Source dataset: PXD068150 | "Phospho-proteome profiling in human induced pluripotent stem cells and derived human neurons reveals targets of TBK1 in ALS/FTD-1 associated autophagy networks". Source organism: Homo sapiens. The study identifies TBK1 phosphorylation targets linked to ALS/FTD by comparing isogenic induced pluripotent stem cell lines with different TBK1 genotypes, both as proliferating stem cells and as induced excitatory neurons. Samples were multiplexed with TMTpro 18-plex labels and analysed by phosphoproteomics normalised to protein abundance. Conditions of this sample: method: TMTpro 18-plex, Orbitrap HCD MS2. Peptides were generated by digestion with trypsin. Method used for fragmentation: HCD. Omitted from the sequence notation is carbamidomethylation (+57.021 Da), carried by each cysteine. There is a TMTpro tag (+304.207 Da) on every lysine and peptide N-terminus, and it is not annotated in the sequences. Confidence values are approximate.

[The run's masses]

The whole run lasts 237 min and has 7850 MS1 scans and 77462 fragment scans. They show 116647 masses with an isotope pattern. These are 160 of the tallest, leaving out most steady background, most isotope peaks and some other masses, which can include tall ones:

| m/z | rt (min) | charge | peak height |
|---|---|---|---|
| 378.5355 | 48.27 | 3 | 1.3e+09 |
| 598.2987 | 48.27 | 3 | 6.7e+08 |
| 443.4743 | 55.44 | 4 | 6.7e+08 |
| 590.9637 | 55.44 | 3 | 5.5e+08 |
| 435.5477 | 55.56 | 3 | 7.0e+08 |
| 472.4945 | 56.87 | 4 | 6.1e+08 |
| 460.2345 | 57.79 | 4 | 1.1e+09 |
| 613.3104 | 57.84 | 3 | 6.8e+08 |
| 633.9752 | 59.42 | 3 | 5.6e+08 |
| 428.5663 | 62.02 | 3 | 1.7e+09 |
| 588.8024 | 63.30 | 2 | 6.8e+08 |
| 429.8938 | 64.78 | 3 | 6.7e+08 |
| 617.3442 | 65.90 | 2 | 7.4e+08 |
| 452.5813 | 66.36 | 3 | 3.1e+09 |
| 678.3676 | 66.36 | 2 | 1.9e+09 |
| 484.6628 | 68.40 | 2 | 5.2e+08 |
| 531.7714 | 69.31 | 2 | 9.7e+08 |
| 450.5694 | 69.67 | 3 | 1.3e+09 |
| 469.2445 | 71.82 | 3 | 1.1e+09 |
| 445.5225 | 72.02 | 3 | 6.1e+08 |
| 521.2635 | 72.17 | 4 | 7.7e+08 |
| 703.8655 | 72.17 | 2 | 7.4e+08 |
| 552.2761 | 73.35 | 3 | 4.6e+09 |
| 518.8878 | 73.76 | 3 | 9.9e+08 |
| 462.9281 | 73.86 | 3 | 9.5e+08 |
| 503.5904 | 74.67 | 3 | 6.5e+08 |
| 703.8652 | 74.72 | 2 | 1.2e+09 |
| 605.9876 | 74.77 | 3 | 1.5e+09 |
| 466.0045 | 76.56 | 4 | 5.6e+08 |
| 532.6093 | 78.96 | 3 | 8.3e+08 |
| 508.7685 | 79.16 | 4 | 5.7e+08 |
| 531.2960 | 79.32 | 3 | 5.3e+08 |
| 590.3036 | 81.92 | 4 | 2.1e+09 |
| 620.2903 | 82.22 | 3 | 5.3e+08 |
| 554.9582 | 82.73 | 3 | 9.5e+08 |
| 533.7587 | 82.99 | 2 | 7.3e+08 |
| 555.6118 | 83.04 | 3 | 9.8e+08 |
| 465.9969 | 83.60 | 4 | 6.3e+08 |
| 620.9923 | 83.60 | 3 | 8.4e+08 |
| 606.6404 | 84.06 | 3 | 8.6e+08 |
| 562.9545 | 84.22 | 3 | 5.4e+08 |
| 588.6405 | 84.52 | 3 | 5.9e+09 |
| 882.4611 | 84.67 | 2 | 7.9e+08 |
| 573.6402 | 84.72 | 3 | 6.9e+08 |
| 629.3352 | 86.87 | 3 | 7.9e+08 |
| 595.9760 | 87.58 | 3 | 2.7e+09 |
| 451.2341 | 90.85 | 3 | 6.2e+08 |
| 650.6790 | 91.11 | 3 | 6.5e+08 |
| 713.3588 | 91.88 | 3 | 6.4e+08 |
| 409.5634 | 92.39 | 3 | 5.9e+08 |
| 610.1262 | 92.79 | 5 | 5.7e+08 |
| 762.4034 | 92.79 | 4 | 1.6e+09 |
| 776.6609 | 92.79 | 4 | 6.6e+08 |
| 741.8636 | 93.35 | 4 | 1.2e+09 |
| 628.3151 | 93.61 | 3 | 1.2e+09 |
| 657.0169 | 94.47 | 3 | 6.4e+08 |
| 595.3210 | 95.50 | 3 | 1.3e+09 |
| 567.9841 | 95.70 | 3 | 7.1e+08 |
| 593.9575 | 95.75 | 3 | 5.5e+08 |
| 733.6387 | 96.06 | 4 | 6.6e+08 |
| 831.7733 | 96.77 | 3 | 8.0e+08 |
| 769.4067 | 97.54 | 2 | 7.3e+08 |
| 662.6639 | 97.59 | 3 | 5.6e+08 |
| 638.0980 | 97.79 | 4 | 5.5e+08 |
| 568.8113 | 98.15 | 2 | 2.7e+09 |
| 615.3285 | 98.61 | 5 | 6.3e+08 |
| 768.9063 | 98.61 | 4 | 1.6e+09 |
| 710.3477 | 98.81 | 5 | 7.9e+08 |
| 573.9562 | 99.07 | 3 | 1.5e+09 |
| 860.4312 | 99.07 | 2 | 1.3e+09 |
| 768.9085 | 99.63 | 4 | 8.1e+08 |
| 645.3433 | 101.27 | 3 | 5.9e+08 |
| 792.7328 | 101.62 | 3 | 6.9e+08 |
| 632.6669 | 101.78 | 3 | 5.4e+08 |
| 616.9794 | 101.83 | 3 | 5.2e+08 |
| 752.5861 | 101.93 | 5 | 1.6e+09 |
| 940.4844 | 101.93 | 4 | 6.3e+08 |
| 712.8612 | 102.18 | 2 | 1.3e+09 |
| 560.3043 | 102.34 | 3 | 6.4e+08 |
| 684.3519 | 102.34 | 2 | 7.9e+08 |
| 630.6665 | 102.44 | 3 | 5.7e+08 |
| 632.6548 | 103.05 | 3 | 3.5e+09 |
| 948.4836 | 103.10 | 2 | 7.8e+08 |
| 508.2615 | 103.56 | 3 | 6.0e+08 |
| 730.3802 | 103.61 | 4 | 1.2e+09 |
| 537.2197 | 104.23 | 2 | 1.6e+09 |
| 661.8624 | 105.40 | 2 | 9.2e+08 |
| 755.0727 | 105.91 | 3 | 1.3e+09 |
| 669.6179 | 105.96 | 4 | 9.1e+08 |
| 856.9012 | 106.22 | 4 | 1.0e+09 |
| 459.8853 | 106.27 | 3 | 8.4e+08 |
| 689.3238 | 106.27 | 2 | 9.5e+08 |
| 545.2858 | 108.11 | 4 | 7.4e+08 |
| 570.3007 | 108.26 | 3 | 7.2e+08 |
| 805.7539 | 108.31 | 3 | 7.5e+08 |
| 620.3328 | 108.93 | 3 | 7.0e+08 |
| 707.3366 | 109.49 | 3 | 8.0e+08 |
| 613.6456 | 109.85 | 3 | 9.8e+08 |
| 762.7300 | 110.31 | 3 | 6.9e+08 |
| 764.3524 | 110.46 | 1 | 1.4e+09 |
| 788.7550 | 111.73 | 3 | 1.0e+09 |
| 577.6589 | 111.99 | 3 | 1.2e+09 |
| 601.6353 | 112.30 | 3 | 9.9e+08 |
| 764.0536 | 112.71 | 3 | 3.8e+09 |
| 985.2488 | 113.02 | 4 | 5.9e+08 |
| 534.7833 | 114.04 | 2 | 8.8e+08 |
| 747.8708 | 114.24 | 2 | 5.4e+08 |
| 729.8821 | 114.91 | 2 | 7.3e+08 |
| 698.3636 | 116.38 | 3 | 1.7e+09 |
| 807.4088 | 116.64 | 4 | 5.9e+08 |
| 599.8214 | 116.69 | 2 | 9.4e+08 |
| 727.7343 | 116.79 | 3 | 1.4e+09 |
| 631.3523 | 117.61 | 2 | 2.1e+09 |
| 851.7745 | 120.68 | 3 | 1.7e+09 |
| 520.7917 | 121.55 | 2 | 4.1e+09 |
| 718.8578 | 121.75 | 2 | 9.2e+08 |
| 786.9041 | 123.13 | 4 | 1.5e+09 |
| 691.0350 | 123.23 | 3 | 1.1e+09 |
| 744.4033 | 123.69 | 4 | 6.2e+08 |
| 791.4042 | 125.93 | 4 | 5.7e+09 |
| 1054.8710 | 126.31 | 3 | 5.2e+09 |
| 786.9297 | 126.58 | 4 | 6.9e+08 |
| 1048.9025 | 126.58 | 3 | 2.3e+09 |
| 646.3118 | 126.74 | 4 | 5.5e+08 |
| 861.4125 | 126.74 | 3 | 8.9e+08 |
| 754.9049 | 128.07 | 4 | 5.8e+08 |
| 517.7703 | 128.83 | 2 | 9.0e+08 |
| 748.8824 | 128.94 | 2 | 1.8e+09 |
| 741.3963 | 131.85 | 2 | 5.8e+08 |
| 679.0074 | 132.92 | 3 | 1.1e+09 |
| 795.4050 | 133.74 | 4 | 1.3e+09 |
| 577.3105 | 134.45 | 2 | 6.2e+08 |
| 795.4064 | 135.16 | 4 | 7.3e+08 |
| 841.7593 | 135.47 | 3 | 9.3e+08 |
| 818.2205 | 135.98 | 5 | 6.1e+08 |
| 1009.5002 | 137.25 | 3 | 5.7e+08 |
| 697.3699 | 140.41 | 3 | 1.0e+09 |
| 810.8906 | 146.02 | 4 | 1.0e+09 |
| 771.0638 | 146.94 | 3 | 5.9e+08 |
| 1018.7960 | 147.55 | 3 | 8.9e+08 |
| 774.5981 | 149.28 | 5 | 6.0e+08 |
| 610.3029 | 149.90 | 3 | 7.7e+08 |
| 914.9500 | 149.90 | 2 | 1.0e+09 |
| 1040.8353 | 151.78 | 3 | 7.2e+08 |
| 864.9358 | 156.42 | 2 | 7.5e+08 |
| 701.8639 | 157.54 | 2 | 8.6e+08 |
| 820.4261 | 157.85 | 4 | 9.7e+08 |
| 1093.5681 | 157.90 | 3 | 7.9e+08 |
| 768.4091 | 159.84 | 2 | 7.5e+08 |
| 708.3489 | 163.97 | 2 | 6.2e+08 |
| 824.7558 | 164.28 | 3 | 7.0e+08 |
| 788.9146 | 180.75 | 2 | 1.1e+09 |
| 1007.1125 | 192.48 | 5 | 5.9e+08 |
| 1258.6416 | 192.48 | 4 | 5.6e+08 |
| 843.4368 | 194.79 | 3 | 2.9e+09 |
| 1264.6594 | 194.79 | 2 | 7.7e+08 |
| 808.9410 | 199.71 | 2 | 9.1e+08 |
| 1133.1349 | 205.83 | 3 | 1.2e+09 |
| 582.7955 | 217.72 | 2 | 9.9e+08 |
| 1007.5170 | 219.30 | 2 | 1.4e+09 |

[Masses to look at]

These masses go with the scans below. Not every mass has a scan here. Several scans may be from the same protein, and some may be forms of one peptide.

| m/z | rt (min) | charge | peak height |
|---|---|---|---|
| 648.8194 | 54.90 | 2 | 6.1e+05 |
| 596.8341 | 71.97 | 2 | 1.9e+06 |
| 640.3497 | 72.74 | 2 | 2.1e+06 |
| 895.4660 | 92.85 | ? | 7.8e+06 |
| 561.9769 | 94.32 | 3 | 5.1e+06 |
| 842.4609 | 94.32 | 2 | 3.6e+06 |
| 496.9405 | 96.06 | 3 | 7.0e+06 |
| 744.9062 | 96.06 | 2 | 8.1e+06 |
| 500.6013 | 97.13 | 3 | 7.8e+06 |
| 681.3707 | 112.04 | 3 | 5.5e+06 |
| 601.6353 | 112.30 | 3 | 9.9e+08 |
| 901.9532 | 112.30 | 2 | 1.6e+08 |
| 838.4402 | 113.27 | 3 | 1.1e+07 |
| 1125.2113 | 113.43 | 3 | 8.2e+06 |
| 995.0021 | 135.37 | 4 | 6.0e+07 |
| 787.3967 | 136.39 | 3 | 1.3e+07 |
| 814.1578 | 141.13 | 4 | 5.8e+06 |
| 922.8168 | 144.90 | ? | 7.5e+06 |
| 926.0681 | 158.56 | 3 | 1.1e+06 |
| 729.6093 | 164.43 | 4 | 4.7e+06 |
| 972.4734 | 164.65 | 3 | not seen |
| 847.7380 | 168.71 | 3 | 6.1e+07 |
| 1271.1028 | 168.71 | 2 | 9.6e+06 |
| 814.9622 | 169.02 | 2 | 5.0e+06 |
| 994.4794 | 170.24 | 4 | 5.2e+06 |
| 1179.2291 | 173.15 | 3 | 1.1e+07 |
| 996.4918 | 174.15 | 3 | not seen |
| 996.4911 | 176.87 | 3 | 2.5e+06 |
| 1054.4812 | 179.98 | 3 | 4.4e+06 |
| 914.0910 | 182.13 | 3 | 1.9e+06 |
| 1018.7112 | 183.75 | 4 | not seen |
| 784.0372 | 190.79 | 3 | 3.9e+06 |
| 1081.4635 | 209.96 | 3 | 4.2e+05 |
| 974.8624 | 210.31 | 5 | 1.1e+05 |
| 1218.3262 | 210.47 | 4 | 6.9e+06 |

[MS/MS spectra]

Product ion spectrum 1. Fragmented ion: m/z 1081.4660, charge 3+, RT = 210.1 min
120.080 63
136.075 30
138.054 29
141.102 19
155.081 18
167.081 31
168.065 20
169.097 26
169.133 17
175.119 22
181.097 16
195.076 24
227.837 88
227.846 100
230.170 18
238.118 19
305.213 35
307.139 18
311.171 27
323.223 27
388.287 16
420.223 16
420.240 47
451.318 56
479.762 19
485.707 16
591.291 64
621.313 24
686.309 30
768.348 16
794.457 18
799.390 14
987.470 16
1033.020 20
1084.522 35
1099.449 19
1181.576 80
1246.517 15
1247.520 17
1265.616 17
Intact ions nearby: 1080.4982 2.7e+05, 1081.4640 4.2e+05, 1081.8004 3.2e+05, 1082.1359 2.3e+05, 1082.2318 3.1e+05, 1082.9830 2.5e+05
Ions assigned: 175.12 -> y1 +R, 686.31 -> y6, 799.39 -> y7 +L, 987.47 -> y9 +ST, 1084.52 -> y10 +P, 1181.58 -> y11 +P, 591.29 -> y11++, 420.24 -> b1 +N[+0.9840], 120.08 -> imm F, 136.08 -> imm Y, 305.21 -> tag ion
Leading candidate: N[+0.9840]S[+79.9663]NM[+15.9949]SDEFISLSPGT[+79.9663]PPSTLSSSSYR (0.60); NSNM[+15.9949]S[+79.9663]DEFISLS[+79.9663]PGTPPSTLSSSSYR selected as M+1 (0.05); NS[+79.9663]NM[+15.9949]S[+79.9663]DEFISLSPGTPPSTLSSSSYR selected as M+1 (0.05)

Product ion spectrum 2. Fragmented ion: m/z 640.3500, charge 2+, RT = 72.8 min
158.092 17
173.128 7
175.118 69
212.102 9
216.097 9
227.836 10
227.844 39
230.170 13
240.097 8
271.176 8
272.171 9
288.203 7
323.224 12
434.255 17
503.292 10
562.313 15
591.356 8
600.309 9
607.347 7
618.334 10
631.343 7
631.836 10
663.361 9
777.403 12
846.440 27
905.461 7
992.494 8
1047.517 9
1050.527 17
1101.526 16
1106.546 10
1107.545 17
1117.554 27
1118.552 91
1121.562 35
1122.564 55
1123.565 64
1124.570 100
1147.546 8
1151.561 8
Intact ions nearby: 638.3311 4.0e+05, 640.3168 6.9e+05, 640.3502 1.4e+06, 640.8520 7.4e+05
Ions assigned: 175.12 -> y1 +R, 288.20 -> y2 +L, 503.29 -> y4 +QS, 846.44 -> y7 +QTN, 434.26 -> b1 +E, 562.31 -> b2 +Q, 663.36 -> b3 +T, 777.40 -> b4 +N, 905.46 -> b5 +Q, 992.49 -> b6 +S, 158.09 -> y1-NH3, 271.18 -> y2-NH3, 600.31 -> y5-NH3, 631.34 -> precursor-H2O++, 631.84 -> precursor-NH3++
Leading candidate: EQTNQSLR (0.99)

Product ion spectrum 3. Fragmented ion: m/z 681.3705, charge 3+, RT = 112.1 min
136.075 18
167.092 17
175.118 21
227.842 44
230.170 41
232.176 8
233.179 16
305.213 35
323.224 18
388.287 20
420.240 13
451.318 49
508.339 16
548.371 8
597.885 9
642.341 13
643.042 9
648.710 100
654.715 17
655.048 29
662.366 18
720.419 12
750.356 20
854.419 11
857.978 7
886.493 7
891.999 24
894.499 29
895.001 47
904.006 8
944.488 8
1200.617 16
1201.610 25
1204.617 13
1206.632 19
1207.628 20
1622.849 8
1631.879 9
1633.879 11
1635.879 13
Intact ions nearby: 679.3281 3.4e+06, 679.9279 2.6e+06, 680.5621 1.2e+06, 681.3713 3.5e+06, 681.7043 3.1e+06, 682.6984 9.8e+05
Ions assigned: 451.32 -> y1 +K, 1622.85 -> y8, 420.24 -> b1 +D, 750.36 -> b4 +SQD, 597.89 -> y5-H3PO4++, 648.71 -> precursor-H3PO4+++, 305.21 -> tag ion
Leading candidate: DSQDES[+79.9663]KLK (0.40)

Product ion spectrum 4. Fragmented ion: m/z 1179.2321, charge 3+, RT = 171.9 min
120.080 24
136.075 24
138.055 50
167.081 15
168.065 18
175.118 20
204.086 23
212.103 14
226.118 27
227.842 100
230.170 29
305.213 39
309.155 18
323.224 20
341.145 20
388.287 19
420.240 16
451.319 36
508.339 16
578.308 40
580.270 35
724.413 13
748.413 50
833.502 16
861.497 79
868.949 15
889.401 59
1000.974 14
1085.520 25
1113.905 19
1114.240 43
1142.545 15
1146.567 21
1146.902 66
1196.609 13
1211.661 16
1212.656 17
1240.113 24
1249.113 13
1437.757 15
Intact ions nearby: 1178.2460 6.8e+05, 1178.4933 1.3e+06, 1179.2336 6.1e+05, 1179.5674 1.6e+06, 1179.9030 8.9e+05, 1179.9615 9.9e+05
Ions assigned: no ion series assigned
Leading candidate: no confident match

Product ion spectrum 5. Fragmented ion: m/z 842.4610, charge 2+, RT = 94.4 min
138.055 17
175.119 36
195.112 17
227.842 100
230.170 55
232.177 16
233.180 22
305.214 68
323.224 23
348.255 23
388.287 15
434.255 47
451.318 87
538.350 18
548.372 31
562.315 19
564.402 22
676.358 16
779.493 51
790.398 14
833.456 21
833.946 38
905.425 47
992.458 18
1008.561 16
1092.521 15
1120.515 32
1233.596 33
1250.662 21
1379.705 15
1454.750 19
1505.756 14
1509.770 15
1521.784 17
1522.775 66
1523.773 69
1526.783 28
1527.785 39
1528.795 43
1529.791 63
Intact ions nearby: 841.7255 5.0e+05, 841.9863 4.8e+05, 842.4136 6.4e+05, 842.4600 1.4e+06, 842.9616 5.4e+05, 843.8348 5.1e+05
Ions assigned: 451.32 -> y1 +K, 564.40 -> y2 +L, 779.49 -> y4 +SQ, 1008.56 -> y6 +ND, 1250.66 -> y8 +QN, 434.26 -> b1 +E, 562.32 -> b2 +Q, 676.36 -> b3 +N, 790.40 -> b4 +N, 905.43 -> b5 +D, 992.46 -> b6 +S, 1120.52 -> b7 +Q, 1233.60 -> b8 +L, 1092.52 -> a7, 833.46 -> precursor-H2O++, 833.95 -> precursor-NH3++, 305.21 -> tag ion
Leading candidate: EQNNDSQLK (0.99)

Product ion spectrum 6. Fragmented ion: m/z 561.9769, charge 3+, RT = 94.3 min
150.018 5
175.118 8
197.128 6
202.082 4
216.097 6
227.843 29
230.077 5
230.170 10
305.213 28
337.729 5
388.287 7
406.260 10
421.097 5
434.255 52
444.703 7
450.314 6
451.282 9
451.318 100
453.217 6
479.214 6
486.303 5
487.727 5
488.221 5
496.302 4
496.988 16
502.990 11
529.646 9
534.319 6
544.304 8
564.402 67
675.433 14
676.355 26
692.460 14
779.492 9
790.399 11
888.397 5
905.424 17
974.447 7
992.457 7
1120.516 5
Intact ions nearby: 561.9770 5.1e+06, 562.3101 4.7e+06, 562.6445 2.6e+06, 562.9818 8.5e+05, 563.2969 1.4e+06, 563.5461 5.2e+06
Same neutral mass as scan 5, at another charge and at about the same time. Shared peaks include that scan's b3, b4, b5, b6, b7, y1, y2 and y4.
Ions assigned: 451.32 -> y1 +K, 564.40 -> y2 +L, 692.46 -> y3 +Q, 779.49 -> y4 +S, 434.26 -> b1 +E, 676.36 -> b3 +QN, 790.40 -> b4 +N, 905.42 -> b5 +D, 992.46 -> b6 +S, 1120.52 -> b7 +Q, 675.43 -> y3-NH3, 544.30 -> b2-H2O, 888.40 -> b5-NH3, 974.45 -> b6-H2O, 406.26 -> a1, 534.32 -> a2, 202.08 -> int ND-CO, 216.10 -> int SQ, 230.08 -> int ND, 305.21 -> tag ion
Leading candidate: EQNNDSQLK (0.99)

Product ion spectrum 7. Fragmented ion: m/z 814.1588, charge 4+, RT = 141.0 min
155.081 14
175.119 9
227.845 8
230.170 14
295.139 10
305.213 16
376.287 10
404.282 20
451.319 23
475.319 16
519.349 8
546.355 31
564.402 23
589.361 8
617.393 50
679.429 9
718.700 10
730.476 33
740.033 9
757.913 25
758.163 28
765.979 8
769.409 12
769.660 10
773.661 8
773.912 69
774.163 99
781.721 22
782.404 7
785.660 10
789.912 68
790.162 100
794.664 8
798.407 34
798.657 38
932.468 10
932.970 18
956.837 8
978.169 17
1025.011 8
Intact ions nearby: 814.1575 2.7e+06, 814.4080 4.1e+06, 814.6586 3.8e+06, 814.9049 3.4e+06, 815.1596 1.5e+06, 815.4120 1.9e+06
Ions assigned: 451.32 -> y1 +K, 564.40 -> y2 +I, 679.43 -> y3 +D, 404.28 -> b1 +V, 475.32 -> b2 +A, 546.36 -> b3 +A, 617.39 -> b4 +A, 730.48 -> b5 +L, 376.29 -> a1, 305.21 -> tag ion
Leading candidate: VAAALPGM[+15.9949]ES[+79.9663]TQDRSREDM[+15.9949]IDIK (0.35); VAAALPGM[+15.9949]ESTQDRS[+79.9663]REDM[+15.9949]IDIK (0.35); VAAALPGM[+15.9949]EST[+79.9663]QDRSREDM[+15.9949]IDIK (0.15)
Too few site-determining ions to place the modification firmly.

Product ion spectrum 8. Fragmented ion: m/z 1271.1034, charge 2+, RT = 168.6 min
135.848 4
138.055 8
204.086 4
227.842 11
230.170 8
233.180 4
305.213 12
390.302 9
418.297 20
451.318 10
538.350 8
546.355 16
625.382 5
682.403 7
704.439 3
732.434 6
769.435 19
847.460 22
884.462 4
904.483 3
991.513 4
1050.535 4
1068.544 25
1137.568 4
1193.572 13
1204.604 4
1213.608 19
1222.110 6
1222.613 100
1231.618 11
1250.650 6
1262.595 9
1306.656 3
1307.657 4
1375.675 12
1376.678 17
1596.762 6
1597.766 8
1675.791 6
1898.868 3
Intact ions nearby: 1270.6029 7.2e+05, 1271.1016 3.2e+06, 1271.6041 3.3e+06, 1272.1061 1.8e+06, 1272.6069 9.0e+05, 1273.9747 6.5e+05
Ions assigned: 451.32 -> y1 +K, 538.35 -> y2 +S, 625.38 -> y3 +S, 682.40 -> y4 +G, 769.44 -> y5 +S, 884.46 -> y6 +D, 1068.54 -> y8 +PS, 418.30 -> b1 +L, 546.36 -> b2 +Q, 732.43 -> b3 +W, 847.46 -> b4 +D, 904.48 -> b5 +G, 991.51 -> b6 +S, 1193.57 -> b8 +SD, 1306.66 -> b9 +L, 1050.54 -> y8-H2O, 1137.57 -> y9-H3PO4, 1250.65 -> y10-H3PO4, 1596.76 -> y14-H3PO4, 1375.68 -> b10-H3PO4, 390.30 -> a1, 704.44 -> a3, 1222.11 -> precursor-H3PO4++, 1262.60 -> precursor-NH3++, 305.21 -> tag ion, 1307.66 -> b9 isotope, 1376.68 -> b10-H3PO4 isotope, 1597.77 -> y14-H3PO4 isotope
Leading candidate: LQWDGSSDLS[+79.9663]PSDSGSSK (0.99)

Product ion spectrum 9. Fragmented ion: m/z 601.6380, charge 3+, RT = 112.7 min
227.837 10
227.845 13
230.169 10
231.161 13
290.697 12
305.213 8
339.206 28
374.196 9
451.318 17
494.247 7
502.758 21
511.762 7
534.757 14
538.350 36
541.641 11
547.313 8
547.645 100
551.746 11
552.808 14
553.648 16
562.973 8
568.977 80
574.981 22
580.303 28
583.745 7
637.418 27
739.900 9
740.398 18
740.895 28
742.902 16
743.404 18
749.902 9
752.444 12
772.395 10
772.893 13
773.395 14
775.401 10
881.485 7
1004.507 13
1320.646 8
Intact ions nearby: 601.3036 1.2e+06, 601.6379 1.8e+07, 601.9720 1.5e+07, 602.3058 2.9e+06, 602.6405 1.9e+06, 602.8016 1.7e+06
Ions assigned: 451.32 -> y1 +K, 538.35 -> y2 +S, 637.42 -> y3 +V, 752.44 -> y4 +D, 881.49 -> y5 +E, 231.16 -> b1++ +R, 583.75 -> b6++, 339.21 -> b3-H3PO4++, 534.76 -> b6-H3PO4++, 568.98 -> precursor-H3PO4+++, 580.30 -> precursor-CH4SO+++, 305.21 -> tag ion
Leading candidate: RFS[+79.9663]M[+15.9949]EDVSK (0.99)

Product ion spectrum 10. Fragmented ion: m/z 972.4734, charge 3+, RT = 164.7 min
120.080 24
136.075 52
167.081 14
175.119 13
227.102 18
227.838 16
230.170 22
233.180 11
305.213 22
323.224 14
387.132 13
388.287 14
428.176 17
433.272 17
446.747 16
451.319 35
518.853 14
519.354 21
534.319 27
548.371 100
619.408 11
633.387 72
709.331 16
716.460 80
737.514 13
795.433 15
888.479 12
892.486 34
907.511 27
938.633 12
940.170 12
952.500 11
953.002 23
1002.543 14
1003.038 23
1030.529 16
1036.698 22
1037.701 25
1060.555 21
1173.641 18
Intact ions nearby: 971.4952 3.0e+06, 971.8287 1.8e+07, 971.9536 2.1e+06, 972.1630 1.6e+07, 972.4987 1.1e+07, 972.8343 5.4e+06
Ions assigned: 451.32 -> y1 +K, 795.43 -> y4 +PSC, 892.49 -> y5 +P, 446.75 -> y5++, 433.27 -> b1 +Q, 534.32 -> b2 +T, 633.39 -> b3 +V, 1060.56 -> b7, 1173.64 -> b8 +I, 387.13 -> int PEC, 428.18 -> int PSEN, 305.21 -> tag ion
Leading candidate: QTVPSENIPLPECSS[+79.9663]PPSCK (0.70); QTVPSENIPLPECS[+79.9663]SPPSCK (0.20)
Too few site-determining ions to place the modification firmly.

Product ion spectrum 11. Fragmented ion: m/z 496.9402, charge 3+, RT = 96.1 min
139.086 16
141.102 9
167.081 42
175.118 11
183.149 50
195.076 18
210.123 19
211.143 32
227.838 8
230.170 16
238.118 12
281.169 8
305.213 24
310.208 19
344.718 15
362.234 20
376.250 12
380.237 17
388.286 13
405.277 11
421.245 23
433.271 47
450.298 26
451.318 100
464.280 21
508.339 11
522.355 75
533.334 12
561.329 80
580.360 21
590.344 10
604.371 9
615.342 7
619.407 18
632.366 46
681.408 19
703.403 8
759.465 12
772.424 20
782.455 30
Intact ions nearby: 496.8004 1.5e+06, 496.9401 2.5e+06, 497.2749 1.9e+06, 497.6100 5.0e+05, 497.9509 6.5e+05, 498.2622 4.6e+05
Ions assigned: 451.32 -> y1 +K, 522.36 -> y2 +A, 619.41 -> y3 +P, 310.21 -> y3++, 362.23 -> b1 +G, 433.27 -> b2 +A, 561.33 -> b3 +Q, 632.37 -> b4 +A, 703.40 -> b5 +A, 344.72 -> y4-H3PO4++, 759.47 -> y5-H3PO4, 380.24 -> y5-H3PO4++, 615.34 -> b4-NH3, 772.42 -> b6-H3PO4, 405.28 -> a2, 533.33 -> a3, 604.37 -> a4, 464.28 -> precursor-H3PO4+++, 305.21 -> tag ion
Leading candidate: GAQAAS[+79.9663]PAK (0.99)

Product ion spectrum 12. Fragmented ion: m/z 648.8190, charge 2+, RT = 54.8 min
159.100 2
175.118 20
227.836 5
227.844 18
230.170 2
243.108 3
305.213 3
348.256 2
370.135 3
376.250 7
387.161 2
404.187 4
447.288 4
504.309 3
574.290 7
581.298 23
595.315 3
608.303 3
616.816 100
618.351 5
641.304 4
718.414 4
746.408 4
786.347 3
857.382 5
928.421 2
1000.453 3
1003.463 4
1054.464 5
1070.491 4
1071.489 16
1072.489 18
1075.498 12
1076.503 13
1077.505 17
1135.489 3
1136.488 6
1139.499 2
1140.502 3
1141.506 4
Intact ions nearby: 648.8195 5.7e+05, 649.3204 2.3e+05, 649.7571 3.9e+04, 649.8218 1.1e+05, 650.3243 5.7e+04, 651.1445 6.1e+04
Ions assigned: 175.12 -> y1 +R, 404.19 -> y3 +ND, 376.25 -> b1 +A, 447.29 -> b2 +A, 504.31 -> b3 +G, 618.35 -> b4 +N, 746.41 -> b5 +Q, 387.16 -> y3-NH3, 786.35 -> y7-CH4SO, 857.38 -> y8-CH4SO, 348.26 -> a1, 718.41 -> a5, 616.82 -> precursor-CH4SO++, 305.21 -> tag ion
Leading candidate: AAGNQM[+15.9949]NDR (0.90)

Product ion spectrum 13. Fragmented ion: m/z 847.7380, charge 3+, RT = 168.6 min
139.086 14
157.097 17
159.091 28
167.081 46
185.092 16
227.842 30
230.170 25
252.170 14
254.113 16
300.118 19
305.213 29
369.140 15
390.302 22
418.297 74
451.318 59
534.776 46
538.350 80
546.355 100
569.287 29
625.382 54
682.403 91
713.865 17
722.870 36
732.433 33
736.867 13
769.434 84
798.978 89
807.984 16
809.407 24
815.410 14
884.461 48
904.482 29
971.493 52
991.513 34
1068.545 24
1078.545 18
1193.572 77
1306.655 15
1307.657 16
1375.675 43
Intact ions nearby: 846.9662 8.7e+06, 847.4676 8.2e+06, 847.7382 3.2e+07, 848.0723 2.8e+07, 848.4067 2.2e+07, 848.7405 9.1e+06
The same neutral mass as scan 8, in a different charge state and at about the same time. Shared peaks include scan 8's b9, y1, y2, y3, y4, y5, y6 and y8.
Ions assigned: 451.32 -> y1 +K, 538.35 -> y2 +S, 625.38 -> y3 +S, 682.40 -> y4 +G, 769.43 -> y5 +S, 884.46 -> y6 +D, 971.49 -> y7 +S, 1068.55 -> y8 +P, 534.78 -> y8++, 418.30 -> b1 +L, 546.36 -> b2 +Q, 732.43 -> b3 +W, 904.48 -> b5 +DG, 991.51 -> b6 +S, 1078.55 -> b7 +S, 1193.57 -> b8 +D, 1306.66 -> b9 +L, 569.29 -> y9-H3PO4++, 1375.68 -> b10-H3PO4, 390.30 -> a1, 157.10 -> int PS-CO, 167.08 -> int PS-H2O, 185.09 -> int PS, 300.12 -> int PSD, 159.09 -> imm W, 305.21 -> tag ion, 1307.66 -> b9 isotope
Leading candidate: LQWDGSSDLS[+79.9663]PSDSGSSK (0.99)

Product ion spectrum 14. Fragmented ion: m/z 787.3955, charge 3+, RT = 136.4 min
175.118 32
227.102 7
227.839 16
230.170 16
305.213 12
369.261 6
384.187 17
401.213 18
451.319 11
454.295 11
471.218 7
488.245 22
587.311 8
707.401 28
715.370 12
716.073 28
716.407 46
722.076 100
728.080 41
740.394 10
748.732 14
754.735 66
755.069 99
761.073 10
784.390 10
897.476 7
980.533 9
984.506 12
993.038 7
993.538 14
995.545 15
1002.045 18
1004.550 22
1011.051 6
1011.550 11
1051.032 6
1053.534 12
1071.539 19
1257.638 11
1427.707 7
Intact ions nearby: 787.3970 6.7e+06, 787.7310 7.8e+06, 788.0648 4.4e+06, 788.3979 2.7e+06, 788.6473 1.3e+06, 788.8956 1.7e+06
Ions assigned: 175.12 -> y1 +R, 401.21 -> y3 +PE, 488.25 -> y4 +S, 587.31 -> y5 +V, 715.37 -> y6 +Q, 369.26 -> b1++ +K, 384.19 -> y3-NH3, 471.22 -> y4-NH3, 784.39 -> y7-H3PO4, 897.48 -> y8-H3PO4, 984.51 -> y9-H3PO4, 1071.54 -> y10-H3PO4, 1257.64 -> y12-H3PO4, 454.30 -> b3-H3PO4++, 754.74 -> precursor-H3PO4+++, 305.21 -> tag ion, 755.07 -> precursor-H3PO4+++ isotope
Leading candidate: KTS[+79.9663]SVSSIS[+79.9663]QVSPER (0.80); KT[+79.9663]SSVSSIS[+79.9663]QVSPER (0.15)
Too few site-determining ions to place the modification firmly.

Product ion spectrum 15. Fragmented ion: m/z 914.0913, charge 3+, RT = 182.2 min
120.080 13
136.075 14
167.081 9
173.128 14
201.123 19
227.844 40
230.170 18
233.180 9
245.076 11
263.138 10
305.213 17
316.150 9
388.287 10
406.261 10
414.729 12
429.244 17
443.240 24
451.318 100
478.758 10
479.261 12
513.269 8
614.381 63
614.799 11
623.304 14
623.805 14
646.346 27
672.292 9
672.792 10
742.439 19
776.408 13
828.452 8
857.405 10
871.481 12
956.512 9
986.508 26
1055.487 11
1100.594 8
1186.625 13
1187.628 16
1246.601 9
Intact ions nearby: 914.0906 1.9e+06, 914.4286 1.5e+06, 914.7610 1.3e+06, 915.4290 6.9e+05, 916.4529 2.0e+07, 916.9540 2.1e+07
Ions assigned: 451.32 -> y1 +K, 614.38 -> y2 +Y, 742.44 -> y3 +Q, 871.48 -> y4 +E, 986.51 -> y5 +D, 1186.63 -> y7 +SL, 406.26 -> b1 +T, 857.41 -> b5, 646.35 -> b4-H3PO4, 173.13 -> int IS-CO, 201.12 -> int IS, 245.08 -> int DE, 316.15 -> int SDI, 136.08 -> imm Y, 305.21 -> tag ion, 1187.63 -> y7 isotope
Leading candidate: TGS[+79.9663]NIS[+79.9663]GASSDISLDEQYK (0.45); TGS[+79.9663]NISGAS[+79.9663]SDISLDEQYK (0.25); TGS[+79.9663]NISGASS[+79.9663]DISLDEQYK (0.25)
Too few site-determining ions to place the modification firmly.

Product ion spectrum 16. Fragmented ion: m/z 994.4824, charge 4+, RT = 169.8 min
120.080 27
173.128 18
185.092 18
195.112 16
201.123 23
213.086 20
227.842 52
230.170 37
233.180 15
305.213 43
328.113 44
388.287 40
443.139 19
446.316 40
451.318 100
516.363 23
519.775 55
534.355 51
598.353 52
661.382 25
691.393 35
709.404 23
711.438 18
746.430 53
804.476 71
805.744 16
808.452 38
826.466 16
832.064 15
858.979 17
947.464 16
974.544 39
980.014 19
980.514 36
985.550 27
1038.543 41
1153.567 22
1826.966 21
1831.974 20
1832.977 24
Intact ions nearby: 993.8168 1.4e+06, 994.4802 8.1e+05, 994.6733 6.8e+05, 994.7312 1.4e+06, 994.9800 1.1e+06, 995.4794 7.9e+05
Ions assigned: 451.32 -> y1 +K, 598.35 -> y2 +M[+15.9949], 711.44 -> y3 +I, 826.47 -> y4 +D, 1038.54 -> y6 +PD, 519.78 -> y6++, 1153.57 -> y7 +D, 661.38 -> b3 +LNE, 808.45 -> b4 +F, 746.43 -> b7++ +HNK, 534.36 -> y2-CH4SO, 974.54 -> y6-CH4SO, 328.11 -> int DPD, 443.14 -> int DPDD, 120.08 -> imm F, 305.21 -> tag ion
Leading candidate: LNEFHNKPINTDDES[+79.9663]S[+79.9663]LVDPDDIM[+15.9949]K (0.45); LNEFHNKPINT[+79.9663]DDES[+79.9663]SLVDPDDIM[+15.9949]K (0.25); LNEFHNKPINT[+79.9663]DDESS[+79.9663]LVDPDDIM[+15.9949]K (0.25)
Too few site-determining ions to place the modification firmly.

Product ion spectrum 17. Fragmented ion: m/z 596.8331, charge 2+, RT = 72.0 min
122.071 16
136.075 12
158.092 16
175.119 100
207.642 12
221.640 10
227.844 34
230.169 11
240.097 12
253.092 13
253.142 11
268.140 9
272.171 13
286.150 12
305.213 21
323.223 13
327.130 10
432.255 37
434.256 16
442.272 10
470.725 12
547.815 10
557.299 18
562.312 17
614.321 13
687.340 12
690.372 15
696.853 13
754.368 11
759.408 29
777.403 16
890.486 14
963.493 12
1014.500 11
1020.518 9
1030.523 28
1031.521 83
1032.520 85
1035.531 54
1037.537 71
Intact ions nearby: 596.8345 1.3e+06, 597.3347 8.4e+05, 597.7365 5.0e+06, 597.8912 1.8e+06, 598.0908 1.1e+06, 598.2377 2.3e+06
Ions assigned: 175.12 -> y1 +R, 759.41 -> y6, 434.26 -> b1 +E, 562.31 -> b2 +Q, 690.37 -> b3 +Q, 777.40 -> b4 +S, 890.49 -> b5 +L, 158.09 -> y1-NH3, 286.15 -> y2-NH3, 614.32 -> y5-NH3, 305.21 -> tag ion
Leading candidate: EQQSLQR (0.99)

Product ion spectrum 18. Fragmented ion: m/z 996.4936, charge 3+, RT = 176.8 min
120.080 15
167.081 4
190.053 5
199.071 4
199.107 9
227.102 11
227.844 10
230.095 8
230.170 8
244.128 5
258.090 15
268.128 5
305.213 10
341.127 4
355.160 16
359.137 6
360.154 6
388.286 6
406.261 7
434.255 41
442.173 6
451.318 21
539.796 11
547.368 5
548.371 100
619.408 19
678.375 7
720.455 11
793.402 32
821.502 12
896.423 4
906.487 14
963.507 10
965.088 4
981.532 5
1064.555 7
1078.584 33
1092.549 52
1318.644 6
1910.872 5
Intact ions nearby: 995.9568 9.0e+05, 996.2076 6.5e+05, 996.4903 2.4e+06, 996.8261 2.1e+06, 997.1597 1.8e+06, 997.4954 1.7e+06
Ions assigned: 451.32 -> y1 +K, 548.37 -> y2 +P, 619.41 -> y3 +A, 720.46 -> y4 +T, 821.50 -> y5 +T, 981.53 -> y6 +C, 1078.58 -> y7 +P, 539.80 -> y7++, 434.26 -> b1 +E, 678.38 -> b3 +PF, 793.40 -> b4 +D, 906.49 -> b5 +L, 963.51 -> b6 +G, 1092.55 -> b7 +E, 1318.64 -> b9 +PE, 406.26 -> a1, 1064.56 -> a7, 199.11 -> int EP-CO, 227.10 -> int EP, 230.10 -> int PC-CO, 258.09 -> int PC, 341.13 -> int PCT-H2O, 355.16 -> int PEQ, 359.14 -> int PCT, 360.15 -> int PFD, 120.08 -> imm F, 305.21 -> tag ion
Leading candidate: EPFDLGEPEQSN[+0.9840]GGFPCTTAPK (0.65); EPFDLGEPEQSNGGFPCTTAPK selected as M+1 (0.25)
A deamidated peptide is hard to tell from a heavier isotope of the unmodified one.

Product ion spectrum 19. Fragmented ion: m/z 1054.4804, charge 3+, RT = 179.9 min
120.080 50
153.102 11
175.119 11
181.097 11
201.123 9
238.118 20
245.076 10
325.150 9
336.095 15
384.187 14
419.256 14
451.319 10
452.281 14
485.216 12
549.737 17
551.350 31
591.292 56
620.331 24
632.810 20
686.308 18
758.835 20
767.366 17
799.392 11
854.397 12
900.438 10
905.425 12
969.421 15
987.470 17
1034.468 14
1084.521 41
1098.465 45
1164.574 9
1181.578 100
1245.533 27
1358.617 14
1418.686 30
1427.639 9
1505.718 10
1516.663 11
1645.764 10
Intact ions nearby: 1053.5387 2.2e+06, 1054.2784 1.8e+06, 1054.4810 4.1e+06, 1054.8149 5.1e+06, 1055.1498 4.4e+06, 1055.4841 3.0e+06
Ions assigned: 175.12 -> y1 +R, 686.31 -> y6, 799.39 -> y7 +L, 900.44 -> y8 +T, 987.47 -> y9 +S, 1084.52 -> y10 +P, 1181.58 -> y11 +P, 591.29 -> y11++, 1516.66 -> y14 +PGT[+79.9663], 758.84 -> y14++, 419.26 -> b1 +N, 620.33 -> b3 +SN, 767.37 -> b4 +M[+15.9949], 854.40 -> b5 +S, 969.42 -> b6 +D, 1098.47 -> b7 +E, 1245.53 -> b8 +F, 1358.62 -> b9 +I, 1645.76 -> b12 +SLS, 632.81 -> y12-H3PO4++, 1418.69 -> y14-H3PO4, 1505.72 -> y15-H3PO4, 905.43 -> b6-CH4SO, 1034.47 -> b7-CH4SO, 1427.64 -> b10-H2O, 201.12 -> int IS, 245.08 -> int DE, 336.10 -> int PGT[+79.9663], 120.08 -> imm F
Leading candidate: NSNM[+15.9949]SDEFISLSPGT[+79.9663]PPSTLSSSSYR (0.99)

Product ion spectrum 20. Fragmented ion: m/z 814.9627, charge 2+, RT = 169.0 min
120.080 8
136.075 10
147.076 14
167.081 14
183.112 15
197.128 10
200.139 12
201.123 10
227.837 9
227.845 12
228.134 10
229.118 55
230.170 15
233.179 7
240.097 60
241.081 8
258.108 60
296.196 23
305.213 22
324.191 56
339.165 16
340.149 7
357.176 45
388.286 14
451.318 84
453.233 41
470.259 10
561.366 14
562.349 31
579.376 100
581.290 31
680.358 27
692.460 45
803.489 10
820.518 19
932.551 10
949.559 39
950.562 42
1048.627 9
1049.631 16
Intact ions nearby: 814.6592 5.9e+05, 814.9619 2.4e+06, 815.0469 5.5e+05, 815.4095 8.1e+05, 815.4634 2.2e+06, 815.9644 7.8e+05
Ions assigned: 451.32 -> y1 +K, 579.38 -> y2 +Q, 820.52 -> y5 +AAV, 1048.63 -> y7 +LD, 581.29 -> b2 +M[+15.9949]E, 561.37 -> y2-H2O, 562.35 -> y2-NH3, 803.49 -> y5-NH3, 258.11 -> int DAA, 357.18 -> int DAAV, 305.21 -> tag ion
Leading candidate: M[+15.9949]ELDAAVQK (0.65)

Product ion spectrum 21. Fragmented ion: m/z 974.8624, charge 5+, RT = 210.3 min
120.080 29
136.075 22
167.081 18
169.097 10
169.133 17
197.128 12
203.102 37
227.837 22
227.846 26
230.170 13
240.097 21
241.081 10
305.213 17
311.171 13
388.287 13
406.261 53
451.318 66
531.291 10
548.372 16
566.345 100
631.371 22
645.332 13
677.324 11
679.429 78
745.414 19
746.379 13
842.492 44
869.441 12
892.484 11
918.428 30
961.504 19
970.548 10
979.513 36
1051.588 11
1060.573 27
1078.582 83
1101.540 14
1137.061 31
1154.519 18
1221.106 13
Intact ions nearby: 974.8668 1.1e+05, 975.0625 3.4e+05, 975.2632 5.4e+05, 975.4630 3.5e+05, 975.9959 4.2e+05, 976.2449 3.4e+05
Ions assigned: 451.32 -> y1 +K, 566.35 -> y2 +D, 679.43 -> y3 +L, 842.49 -> y4 +Y, 970.55 -> y5 +Q, 406.26 -> b1 +T, 631.37 -> b3 +PQ, 745.41 -> b4 +N, 892.48 -> b5 +F, 979.51 -> b6 +S, 1078.58 -> b7 +V, 961.50 -> b6-H2O, 1060.57 -> b7-H2O, 169.10 -> int PA, 169.13 -> int VP-CO, 197.13 -> int VP, 311.17 -> int PVN, 120.08 -> imm F, 136.08 -> imm Y, 305.21 -> tag ion
Leading candidate: TPQNFSVPS[+79.9663]PGPLNTPVNPSSVM[+15.9949]S[+79.9663]PAGSSQAEEQQYLDK (0.25); TPQNFSVPS[+79.9663]PGPLNT[+79.9663]PVNPSSVM[+15.9949]SPAGSSQAEEQQYLDK (0.15); TPQNFSVPSPGPLNT[+79.9663]PVNPSSVM[+15.9949]S[+79.9663]PAGSSQAEEQQYLDK (0.05); TPQNFSVPS[+79.9663]PGPLNTPVNPSSVM[+15.9949]SPAGSS[+79.9663]QAEEQQYLDK (0.05)
Too few site-determining ions to place the modification firmly.

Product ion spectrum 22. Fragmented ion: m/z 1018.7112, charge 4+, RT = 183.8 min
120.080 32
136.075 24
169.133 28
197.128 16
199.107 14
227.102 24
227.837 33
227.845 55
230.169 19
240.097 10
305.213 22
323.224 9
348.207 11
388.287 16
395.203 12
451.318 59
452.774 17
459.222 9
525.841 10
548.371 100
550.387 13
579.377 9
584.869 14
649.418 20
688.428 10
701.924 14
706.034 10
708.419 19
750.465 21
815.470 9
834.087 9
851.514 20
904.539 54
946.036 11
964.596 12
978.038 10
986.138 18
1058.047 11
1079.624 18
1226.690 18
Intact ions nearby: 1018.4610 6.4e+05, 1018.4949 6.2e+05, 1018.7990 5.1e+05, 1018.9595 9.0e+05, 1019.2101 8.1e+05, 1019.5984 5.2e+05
Ions assigned: 451.32 -> y1 +K, 579.38 -> y2 +Q, 708.42 -> y3 +E, 120.08 -> imm F, 305.21 -> tag ion
Leading candidate: LHFSLDVCGEEEDDEEEEDGVTEGLPEEQK (0.60)

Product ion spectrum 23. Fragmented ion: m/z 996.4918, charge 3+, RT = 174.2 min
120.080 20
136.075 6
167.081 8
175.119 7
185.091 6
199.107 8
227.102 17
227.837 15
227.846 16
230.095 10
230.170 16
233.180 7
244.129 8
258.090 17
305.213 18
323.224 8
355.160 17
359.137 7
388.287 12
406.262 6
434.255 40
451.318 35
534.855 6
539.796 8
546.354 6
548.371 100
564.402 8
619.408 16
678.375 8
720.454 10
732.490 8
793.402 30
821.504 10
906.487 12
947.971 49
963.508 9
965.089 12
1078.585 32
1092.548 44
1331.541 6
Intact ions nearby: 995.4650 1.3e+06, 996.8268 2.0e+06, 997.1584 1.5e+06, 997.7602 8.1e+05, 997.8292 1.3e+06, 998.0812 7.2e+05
Ions assigned: 451.32 -> y1 +K, 548.37 -> y2 +P, 619.41 -> y3 +A, 720.45 -> y4 +T, 821.50 -> y5 +T, 1078.59 -> y7 +PC, 539.80 -> y7++, 434.26 -> b1 +E, 678.38 -> b3 +PF, 793.40 -> b4 +D, 906.49 -> b5 +L, 963.51 -> b6 +G, 1092.55 -> b7 +E, 406.26 -> a1, 199.11 -> int EP-CO, 227.10 -> int EP, 230.10 -> int PC-CO, 258.09 -> int PC, 355.16 -> int PEQ, 359.14 -> int PCT, 120.08 -> imm F, 305.21 -> tag ion
Leading candidate: EPFDLGEPEQSN[+0.9840]GGFPCTTAPK (0.80); EPFDLGEPEQSNGGFPCTTAPK selected as M+1 (0.15)

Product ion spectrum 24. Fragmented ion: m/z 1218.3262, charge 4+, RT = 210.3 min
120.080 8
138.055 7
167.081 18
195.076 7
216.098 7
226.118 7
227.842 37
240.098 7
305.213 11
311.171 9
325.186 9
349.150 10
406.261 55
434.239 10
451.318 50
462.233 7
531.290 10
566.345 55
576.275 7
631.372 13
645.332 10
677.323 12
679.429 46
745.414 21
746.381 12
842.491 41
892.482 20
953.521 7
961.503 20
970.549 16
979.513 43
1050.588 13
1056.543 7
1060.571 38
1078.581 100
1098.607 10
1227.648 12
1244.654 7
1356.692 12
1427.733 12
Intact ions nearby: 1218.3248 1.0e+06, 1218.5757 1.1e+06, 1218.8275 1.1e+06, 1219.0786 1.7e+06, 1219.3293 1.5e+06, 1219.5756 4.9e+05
Ions assigned: 451.32 -> y1 +K, 566.35 -> y2 +D, 679.43 -> y3 +L, 842.49 -> y4 +Y, 970.55 -> y5 +Q, 1098.61 -> y6 +Q, 1227.65 -> y7 +E, 1356.69 -> y8 +E, 1427.73 -> y9 +A, 406.26 -> b1 +T, 631.37 -> b3 +PQ, 745.41 -> b4 +N, 892.48 -> b5 +F, 979.51 -> b6 +S, 1078.58 -> b7 +V, 953.52 -> y5-NH3, 961.50 -> b6-H2O, 1060.57 -> b7-H2O, 1244.65 -> b9-H3PO4, 1050.59 -> a7, 216.10 -> int NT, 226.12 -> int PQ, 311.17 -> int PVN, 325.19 -> int PLN, 349.15 -> int NFS, 120.08 -> imm F, 305.21 -> tag ion
Leading candidate: TPQNFSVPS[+79.9663]PGPLNTPVNPSSVM[+15.9949]S[+79.9663]PAGSSQAEEQQYLDK (0.25); TPQNFSVPS[+79.9663]PGPLNT[+79.9663]PVNPSSVM[+15.9949]SPAGSSQAEEQQYLDK (0.15); TPQNFSVPSPGPLNT[+79.9663]PVNPSSVM[+15.9949]S[+79.9663]PAGSSQAEEQQYLDK (0.05); TPQNFSVPS[+79.9663]PGPLNTPVNPSSVM[+15.9949]SPAGS[+79.9663]SQAEEQQYLDK (0.05)
Too few site-determining ions to place the modification firmly.

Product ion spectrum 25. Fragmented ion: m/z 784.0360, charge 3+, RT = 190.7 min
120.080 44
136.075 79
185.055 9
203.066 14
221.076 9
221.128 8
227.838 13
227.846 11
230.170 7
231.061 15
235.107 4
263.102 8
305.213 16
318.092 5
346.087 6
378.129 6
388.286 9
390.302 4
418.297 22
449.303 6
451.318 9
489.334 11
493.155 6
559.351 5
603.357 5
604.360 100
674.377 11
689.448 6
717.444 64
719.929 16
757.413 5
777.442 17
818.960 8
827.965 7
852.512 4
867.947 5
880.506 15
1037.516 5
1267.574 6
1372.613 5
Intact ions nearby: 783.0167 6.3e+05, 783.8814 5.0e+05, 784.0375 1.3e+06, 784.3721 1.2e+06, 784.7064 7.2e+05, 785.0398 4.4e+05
Ions assigned: 221.08 -> y2 +DS, 418.30 -> b1 +L, 489.33 -> b2 +A, 604.36 -> b3 +D, 717.44 -> b4 +L, 880.51 -> b5 +Y, 203.07 -> y2-H2O, 318.09 -> y3-H2O, 1372.61 -> y10-H3PO4, 719.93 -> b8-H3PO4++, 777.44 -> b9-H3PO4++, 827.97 -> b10-H3PO4++, 867.95 -> b10-H2O++, 390.30 -> a1, 689.45 -> a4, 852.51 -> a5, 231.06 -> int DD, 235.11 -> int FD-CO, 263.10 -> int FD, 346.09 -> int DDD, 378.13 -> int FDD, 493.16 -> int FDDD, 120.08 -> imm F, 136.08 -> imm Y, 305.21 -> tag ion
Leading candidate: LADLYGS[+79.9663]KDTFDDDS (0.99)

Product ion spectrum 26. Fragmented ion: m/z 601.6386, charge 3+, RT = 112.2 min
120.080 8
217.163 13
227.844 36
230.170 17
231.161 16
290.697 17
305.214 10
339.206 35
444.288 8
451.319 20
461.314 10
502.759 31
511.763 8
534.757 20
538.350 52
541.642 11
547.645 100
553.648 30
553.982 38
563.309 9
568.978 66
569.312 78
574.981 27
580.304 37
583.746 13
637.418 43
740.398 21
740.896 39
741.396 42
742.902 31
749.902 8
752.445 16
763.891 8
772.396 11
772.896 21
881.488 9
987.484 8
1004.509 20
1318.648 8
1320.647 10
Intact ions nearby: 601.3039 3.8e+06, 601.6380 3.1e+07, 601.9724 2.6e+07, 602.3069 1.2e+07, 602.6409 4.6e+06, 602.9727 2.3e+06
Same precursor as scan 9. Shared peaks include scan 9's b1++, b6++, y1, y2, y3, y4 and y5.
Ions assigned: 451.32 -> y1 +K, 538.35 -> y2 +S, 637.42 -> y3 +V, 752.45 -> y4 +D, 881.49 -> y5 +E, 461.31 -> b1 +R, 231.16 -> b1++, 583.75 -> b6++, 339.21 -> b3-H3PO4++, 534.76 -> b6-H3PO4++, 568.98 -> precursor-H3PO4+++, 580.30 -> precursor-CH4SO+++, 120.08 -> imm F, 305.21 -> tag ion, 569.31 -> precursor-H3PO4+++ isotope
Leading candidate: RFS[+79.9663]M[+15.9949]EDVSK (0.99)

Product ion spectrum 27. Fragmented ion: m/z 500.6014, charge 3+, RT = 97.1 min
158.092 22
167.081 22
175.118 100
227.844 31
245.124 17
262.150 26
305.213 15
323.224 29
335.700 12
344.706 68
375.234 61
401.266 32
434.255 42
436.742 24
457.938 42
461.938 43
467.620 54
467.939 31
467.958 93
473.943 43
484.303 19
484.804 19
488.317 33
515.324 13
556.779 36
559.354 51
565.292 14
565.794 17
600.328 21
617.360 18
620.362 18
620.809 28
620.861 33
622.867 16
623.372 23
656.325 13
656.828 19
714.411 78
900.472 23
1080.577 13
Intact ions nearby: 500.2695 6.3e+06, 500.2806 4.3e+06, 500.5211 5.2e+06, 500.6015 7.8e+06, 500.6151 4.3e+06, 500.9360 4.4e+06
Ions assigned: 175.12 -> y1 +R, 617.36 -> y5, 714.41 -> y6 +P, 158.09 -> y1-NH3, 600.33 -> y5-NH3, 515.32 -> b2-NH3, 344.71 -> b4-H3PO4++, 436.74 -> b6-H3PO4++, 467.94 -> precursor-H3PO4+++, 305.21 -> tag ion
Leading candidate: RASS[+79.9663]PSLIER (0.85); RAS[+79.9663]SPSLIER (0.05)
Too few site-determining ions to place the modification firmly.
Apparently also in the isolation window: LESEHPDQAQAILSR (4+), giving 262.15 -> y2, 375.23 -> y3, 488.32 -> y4, 559.35 -> y5, 900.47 -> b5

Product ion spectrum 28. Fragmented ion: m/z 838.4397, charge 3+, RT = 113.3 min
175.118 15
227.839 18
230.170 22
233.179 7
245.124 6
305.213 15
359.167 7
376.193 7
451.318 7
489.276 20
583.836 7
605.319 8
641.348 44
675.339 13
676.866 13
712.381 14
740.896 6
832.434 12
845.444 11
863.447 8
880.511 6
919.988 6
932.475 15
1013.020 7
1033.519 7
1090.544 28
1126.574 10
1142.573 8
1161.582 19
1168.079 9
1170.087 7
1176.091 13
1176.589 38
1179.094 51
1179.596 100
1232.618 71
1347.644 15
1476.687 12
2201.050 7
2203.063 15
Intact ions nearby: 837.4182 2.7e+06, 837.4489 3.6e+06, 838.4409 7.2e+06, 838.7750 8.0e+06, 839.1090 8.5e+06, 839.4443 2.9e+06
Ions assigned: 175.12 -> y1 +R, 376.19 -> y3 +NS, 489.28 -> y4 +L, 675.34 -> y6 +GE, 845.44 -> y8 +GL, 932.48 -> y9 +S, 1033.52 -> y10 +T, 1090.54 -> y11 +G, 1161.58 -> y12 +A, 1232.62 -> y13 +A, 1347.64 -> y14 +D, 1476.69 -> y15 +E, 605.32 -> b3 +GNE, 583.84 -> b5++ +KE, 641.35 -> b6++ +D, 676.87 -> b7++ +A, 712.38 -> b8++ +A, 740.90 -> b9++ +G, 863.45 -> b12++ +TSG, 919.99 -> b13++ +L, 1013.02 -> b15++ +GE, 1126.57 -> b17++ +LN, 245.12 -> y2-NH3, 359.17 -> y3-NH3, 832.43 -> precursor-H2O+++, 305.21 -> tag ion
Leading candidate: GNEKEDAAGTSGLGELNSR (0.99)

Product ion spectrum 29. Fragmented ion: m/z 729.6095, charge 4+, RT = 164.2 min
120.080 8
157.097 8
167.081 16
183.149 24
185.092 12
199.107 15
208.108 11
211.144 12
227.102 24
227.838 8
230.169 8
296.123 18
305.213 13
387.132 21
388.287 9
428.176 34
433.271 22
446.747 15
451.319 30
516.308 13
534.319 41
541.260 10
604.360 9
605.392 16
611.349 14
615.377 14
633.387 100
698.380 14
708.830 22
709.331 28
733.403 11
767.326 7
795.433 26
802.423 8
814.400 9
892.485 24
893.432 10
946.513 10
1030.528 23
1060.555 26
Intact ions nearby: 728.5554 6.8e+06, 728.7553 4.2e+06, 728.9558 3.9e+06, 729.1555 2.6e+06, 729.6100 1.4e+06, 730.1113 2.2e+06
Ions assigned: 451.32 -> y1 +K, 611.35 -> y2 +C, 698.38 -> y3 +S, 795.43 -> y4 +P, 892.49 -> y5 +P, 446.75 -> y5++, 433.27 -> b1 +Q, 534.32 -> b2 +T, 633.39 -> b3 +V, 946.51 -> b6 +PSE, 1060.56 -> b7 +N, 516.31 -> b2-H2O, 615.38 -> b3-H2O, 605.39 -> a3, 157.10 -> int PS-CO, 167.08 -> int PS-H2O, 183.15 -> int IP-CO, 185.09 -> int PS, 199.11 -> int PE-CO, 211.14 -> int IP, 227.10 -> int PE, 387.13 -> int PEC, 428.18 -> int PSEN, 541.26 -> int PSENI, 305.21 -> tag ion
Leading candidate: QTVPSENIPLPECSS[+79.9663]PPSCK (0.75); QTVPSENIPLPECS[+79.9663]SPPSCK (0.25)
Too few site-determining ions to place the modification firmly.

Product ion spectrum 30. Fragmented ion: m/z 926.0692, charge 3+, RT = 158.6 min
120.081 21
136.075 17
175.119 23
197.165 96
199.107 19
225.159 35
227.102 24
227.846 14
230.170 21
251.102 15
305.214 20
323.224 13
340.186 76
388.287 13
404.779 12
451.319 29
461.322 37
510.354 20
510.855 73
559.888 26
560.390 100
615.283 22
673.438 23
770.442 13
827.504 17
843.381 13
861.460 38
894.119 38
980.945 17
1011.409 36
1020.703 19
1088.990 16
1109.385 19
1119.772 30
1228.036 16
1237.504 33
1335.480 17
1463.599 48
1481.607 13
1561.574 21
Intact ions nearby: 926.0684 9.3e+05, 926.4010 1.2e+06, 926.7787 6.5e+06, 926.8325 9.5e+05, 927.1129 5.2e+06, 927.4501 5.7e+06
Ions assigned: no ion series assigned
Leading candidate: no confident match

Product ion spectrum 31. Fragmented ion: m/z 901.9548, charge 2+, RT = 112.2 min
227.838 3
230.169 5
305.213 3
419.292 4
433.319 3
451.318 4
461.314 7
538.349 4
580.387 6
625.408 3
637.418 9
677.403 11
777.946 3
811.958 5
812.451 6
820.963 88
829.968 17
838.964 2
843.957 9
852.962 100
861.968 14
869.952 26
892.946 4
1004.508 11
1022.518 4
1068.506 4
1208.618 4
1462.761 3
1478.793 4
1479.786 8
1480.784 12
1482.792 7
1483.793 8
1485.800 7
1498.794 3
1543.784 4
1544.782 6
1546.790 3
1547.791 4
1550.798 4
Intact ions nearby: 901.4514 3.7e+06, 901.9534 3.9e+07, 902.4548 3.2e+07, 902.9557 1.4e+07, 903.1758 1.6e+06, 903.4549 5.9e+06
Same neutral mass as scan 26, at another charge and at about the same time. The peaks in common include scan 26's b1, y1, y2 and y3.
Ions assigned: 451.32 -> y1 +K, 538.35 -> y2 +S, 637.42 -> y3 +V, 461.31 -> b1 +R, 677.40 -> b3-H3PO4, 1068.51 -> b6-H3PO4, 433.32 -> a1, 580.39 -> a2, 852.96 -> precursor-H3PO4++, 869.95 -> precursor-CH4SO++, 892.95 -> precursor-H2O++, 305.21 -> tag ion
Leading candidate: RFS[+79.9663]M[+15.9949]EDVSK (0.99)

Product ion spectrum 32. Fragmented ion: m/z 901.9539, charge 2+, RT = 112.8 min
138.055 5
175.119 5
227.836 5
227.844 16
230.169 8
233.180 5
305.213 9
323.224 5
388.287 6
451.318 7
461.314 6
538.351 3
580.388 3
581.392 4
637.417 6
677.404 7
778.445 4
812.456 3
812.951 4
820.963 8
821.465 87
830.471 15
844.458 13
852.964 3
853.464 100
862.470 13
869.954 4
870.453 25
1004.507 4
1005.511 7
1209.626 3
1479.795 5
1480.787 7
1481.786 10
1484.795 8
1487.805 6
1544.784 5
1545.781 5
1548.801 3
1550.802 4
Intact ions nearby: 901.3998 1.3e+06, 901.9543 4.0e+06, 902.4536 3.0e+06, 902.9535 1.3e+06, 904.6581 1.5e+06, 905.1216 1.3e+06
Same neutral mass as scan 26, in a different charge state. Shared peaks include that scan's b1, y1, y2 and y3.
Ions assigned: 451.32 -> y1 +K, 538.35 -> y2 +S, 637.42 -> y3 +V, 461.31 -> b1 +R, 677.40 -> b3-H3PO4, 580.39 -> a2, 852.96 -> precursor-H3PO4++, 869.95 -> precursor-CH4SO++, 305.21 -> tag ion
Leading candidate: RFS[+79.9663]M[+15.9949]EDVSK (0.90)

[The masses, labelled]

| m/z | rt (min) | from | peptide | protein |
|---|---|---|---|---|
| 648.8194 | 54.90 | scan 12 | AAGNQM[+15.9949]NDR | MIA3 |
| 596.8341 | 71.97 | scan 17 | EQQSLQR | MIA3 |
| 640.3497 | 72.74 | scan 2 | EQTNQSLR | GPATCH4 |
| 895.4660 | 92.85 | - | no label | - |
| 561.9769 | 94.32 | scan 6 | EQNNDSQLK | SMC2 |
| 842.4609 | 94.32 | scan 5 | EQNNDSQLK | SMC2 |
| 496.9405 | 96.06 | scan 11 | GAQAAS[+79.9663]PAK | PTPN1 |
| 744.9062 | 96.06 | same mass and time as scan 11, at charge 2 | GAQAAS[+79.9663]PAK | PTPN1 |
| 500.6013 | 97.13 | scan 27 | RASS[+79.9663]PSLIER (site uncertain) | C1orf226 |
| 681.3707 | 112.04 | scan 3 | DSQDES[+79.9663]KLK (only a guess) | C1orf226, if the peptide is right |
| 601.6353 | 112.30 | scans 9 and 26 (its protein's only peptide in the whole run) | RFS[+79.9663]M[+15.9949]EDVSK | CDK18 (rests on one peptide) |
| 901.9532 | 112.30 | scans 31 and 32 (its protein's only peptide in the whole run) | RFS[+79.9663]M[+15.9949]EDVSK | CDK18 (rests on one peptide) |
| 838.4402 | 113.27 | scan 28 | GNEKEDAAGTSGLGELNSR | GPATCH4 |
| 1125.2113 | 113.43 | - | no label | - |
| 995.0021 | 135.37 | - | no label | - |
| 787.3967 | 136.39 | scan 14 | KTS[+79.9663]SVSSIS[+79.9663]QVSPER (site uncertain) | PI4KA |
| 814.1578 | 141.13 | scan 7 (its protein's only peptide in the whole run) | VAAALPGM[+15.9949]ES[+79.9663]TQDRSREDM[+15.9949]IDIK (site uncertain) | RAB6A (rests on one peptide) |
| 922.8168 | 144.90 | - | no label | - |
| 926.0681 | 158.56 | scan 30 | no label | - |
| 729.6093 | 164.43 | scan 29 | QTVPSENIPLPECSS[+79.9663]PPSCK (site uncertain) | BARD1 |
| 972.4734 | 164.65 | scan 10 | QTVPSENIPLPECSS[+79.9663]PPSCK (site uncertain) | BARD1 |
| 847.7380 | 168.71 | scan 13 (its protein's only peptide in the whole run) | LQWDGSSDLS[+79.9663]PSDSGSSK | ATXN7L3 (rests on one peptide) |
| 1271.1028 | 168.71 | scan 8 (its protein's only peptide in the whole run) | LQWDGSSDLS[+79.9663]PSDSGSSK | ATXN7L3 (rests on one peptide) |
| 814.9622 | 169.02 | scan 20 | M[+15.9949]ELDAAVQK (uncertain) | SYNE1, if the peptide is right |
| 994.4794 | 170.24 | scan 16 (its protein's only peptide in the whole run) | LNEFHNKPINTDDES[+79.9663]S[+79.9663]LVDPDDIM[+15.9949]K (site uncertain) | CSPP1 (rests on one peptide) |
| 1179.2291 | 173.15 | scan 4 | no label | - |
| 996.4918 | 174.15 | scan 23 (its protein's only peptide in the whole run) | EPFDLGEPEQSN[+0.9840]GGFPCTTAPK (modification uncertain) | SH3GL1 (rests on one peptide) |
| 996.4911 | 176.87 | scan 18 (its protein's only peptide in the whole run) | EPFDLGEPEQSN[+0.9840]GGFPCTTAPK (uncertain) | SH3GL1 (rests on one peptide) |
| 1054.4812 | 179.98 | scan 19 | NSNM[+15.9949]SDEFISLSPGT[+79.9663]PPSTLSSSSYR | BARD1 |
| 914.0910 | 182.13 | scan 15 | TGS[+79.9663]NIS[+79.9663]GASSDISLDEQYK (site uncertain) | OSBP |
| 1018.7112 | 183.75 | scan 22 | LHFSLDVCGEEEDDEEEEDGVTEGLPEEQK (uncertain) | - |
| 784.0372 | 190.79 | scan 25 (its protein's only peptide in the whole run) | LADLYGS[+79.9663]KDTFDDDS | CDH11 (rests on one peptide) |
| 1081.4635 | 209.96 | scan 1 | N[+0.9840]S[+79.9663]NM[+15.9949]SDEFISLSPGT[+79.9663]PPSTLSSSSYR (uncertain) | BARD1, if the peptide is right |
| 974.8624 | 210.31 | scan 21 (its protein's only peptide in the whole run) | TPQNFSVPS[+79.9663]PGPLNTPVNPSSVM[+15.9949]S[+79.9663]PAGSSQAEEQQYLDK (only a guess) | MED15, if the peptide is right (rests on one peptide) |
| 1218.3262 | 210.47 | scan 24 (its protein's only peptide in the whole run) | TPQNFSVPS[+79.9663]PGPLNTPVNPSSVM[+15.9949]S[+79.9663]PAGSSQAEEQQYLDK (only a guess) | MED15, if the peptide is right (rests on one peptide) |

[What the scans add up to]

- Scans 2 and 28: 2 peptides of G patch domain-containing protein 4 (GPATCH4, Q5T3I0). These scans cover residues 262-288 of its 446 residues.
- Scans 10, 19 and 29: 2 peptides of BRCA1-associated RING domain protein 1 (BARD1, Q99728). These scans cover residues 350-369 and 380-405 of its 777 residues. Scan 1 may belong here too.
- Scans 12 and 17: 2 peptides of Transport and Golgi organization protein 1 homolog (MIA3, Q5JRA6). These scans cover residues 562-570 and 932-938 of its 1907 residues.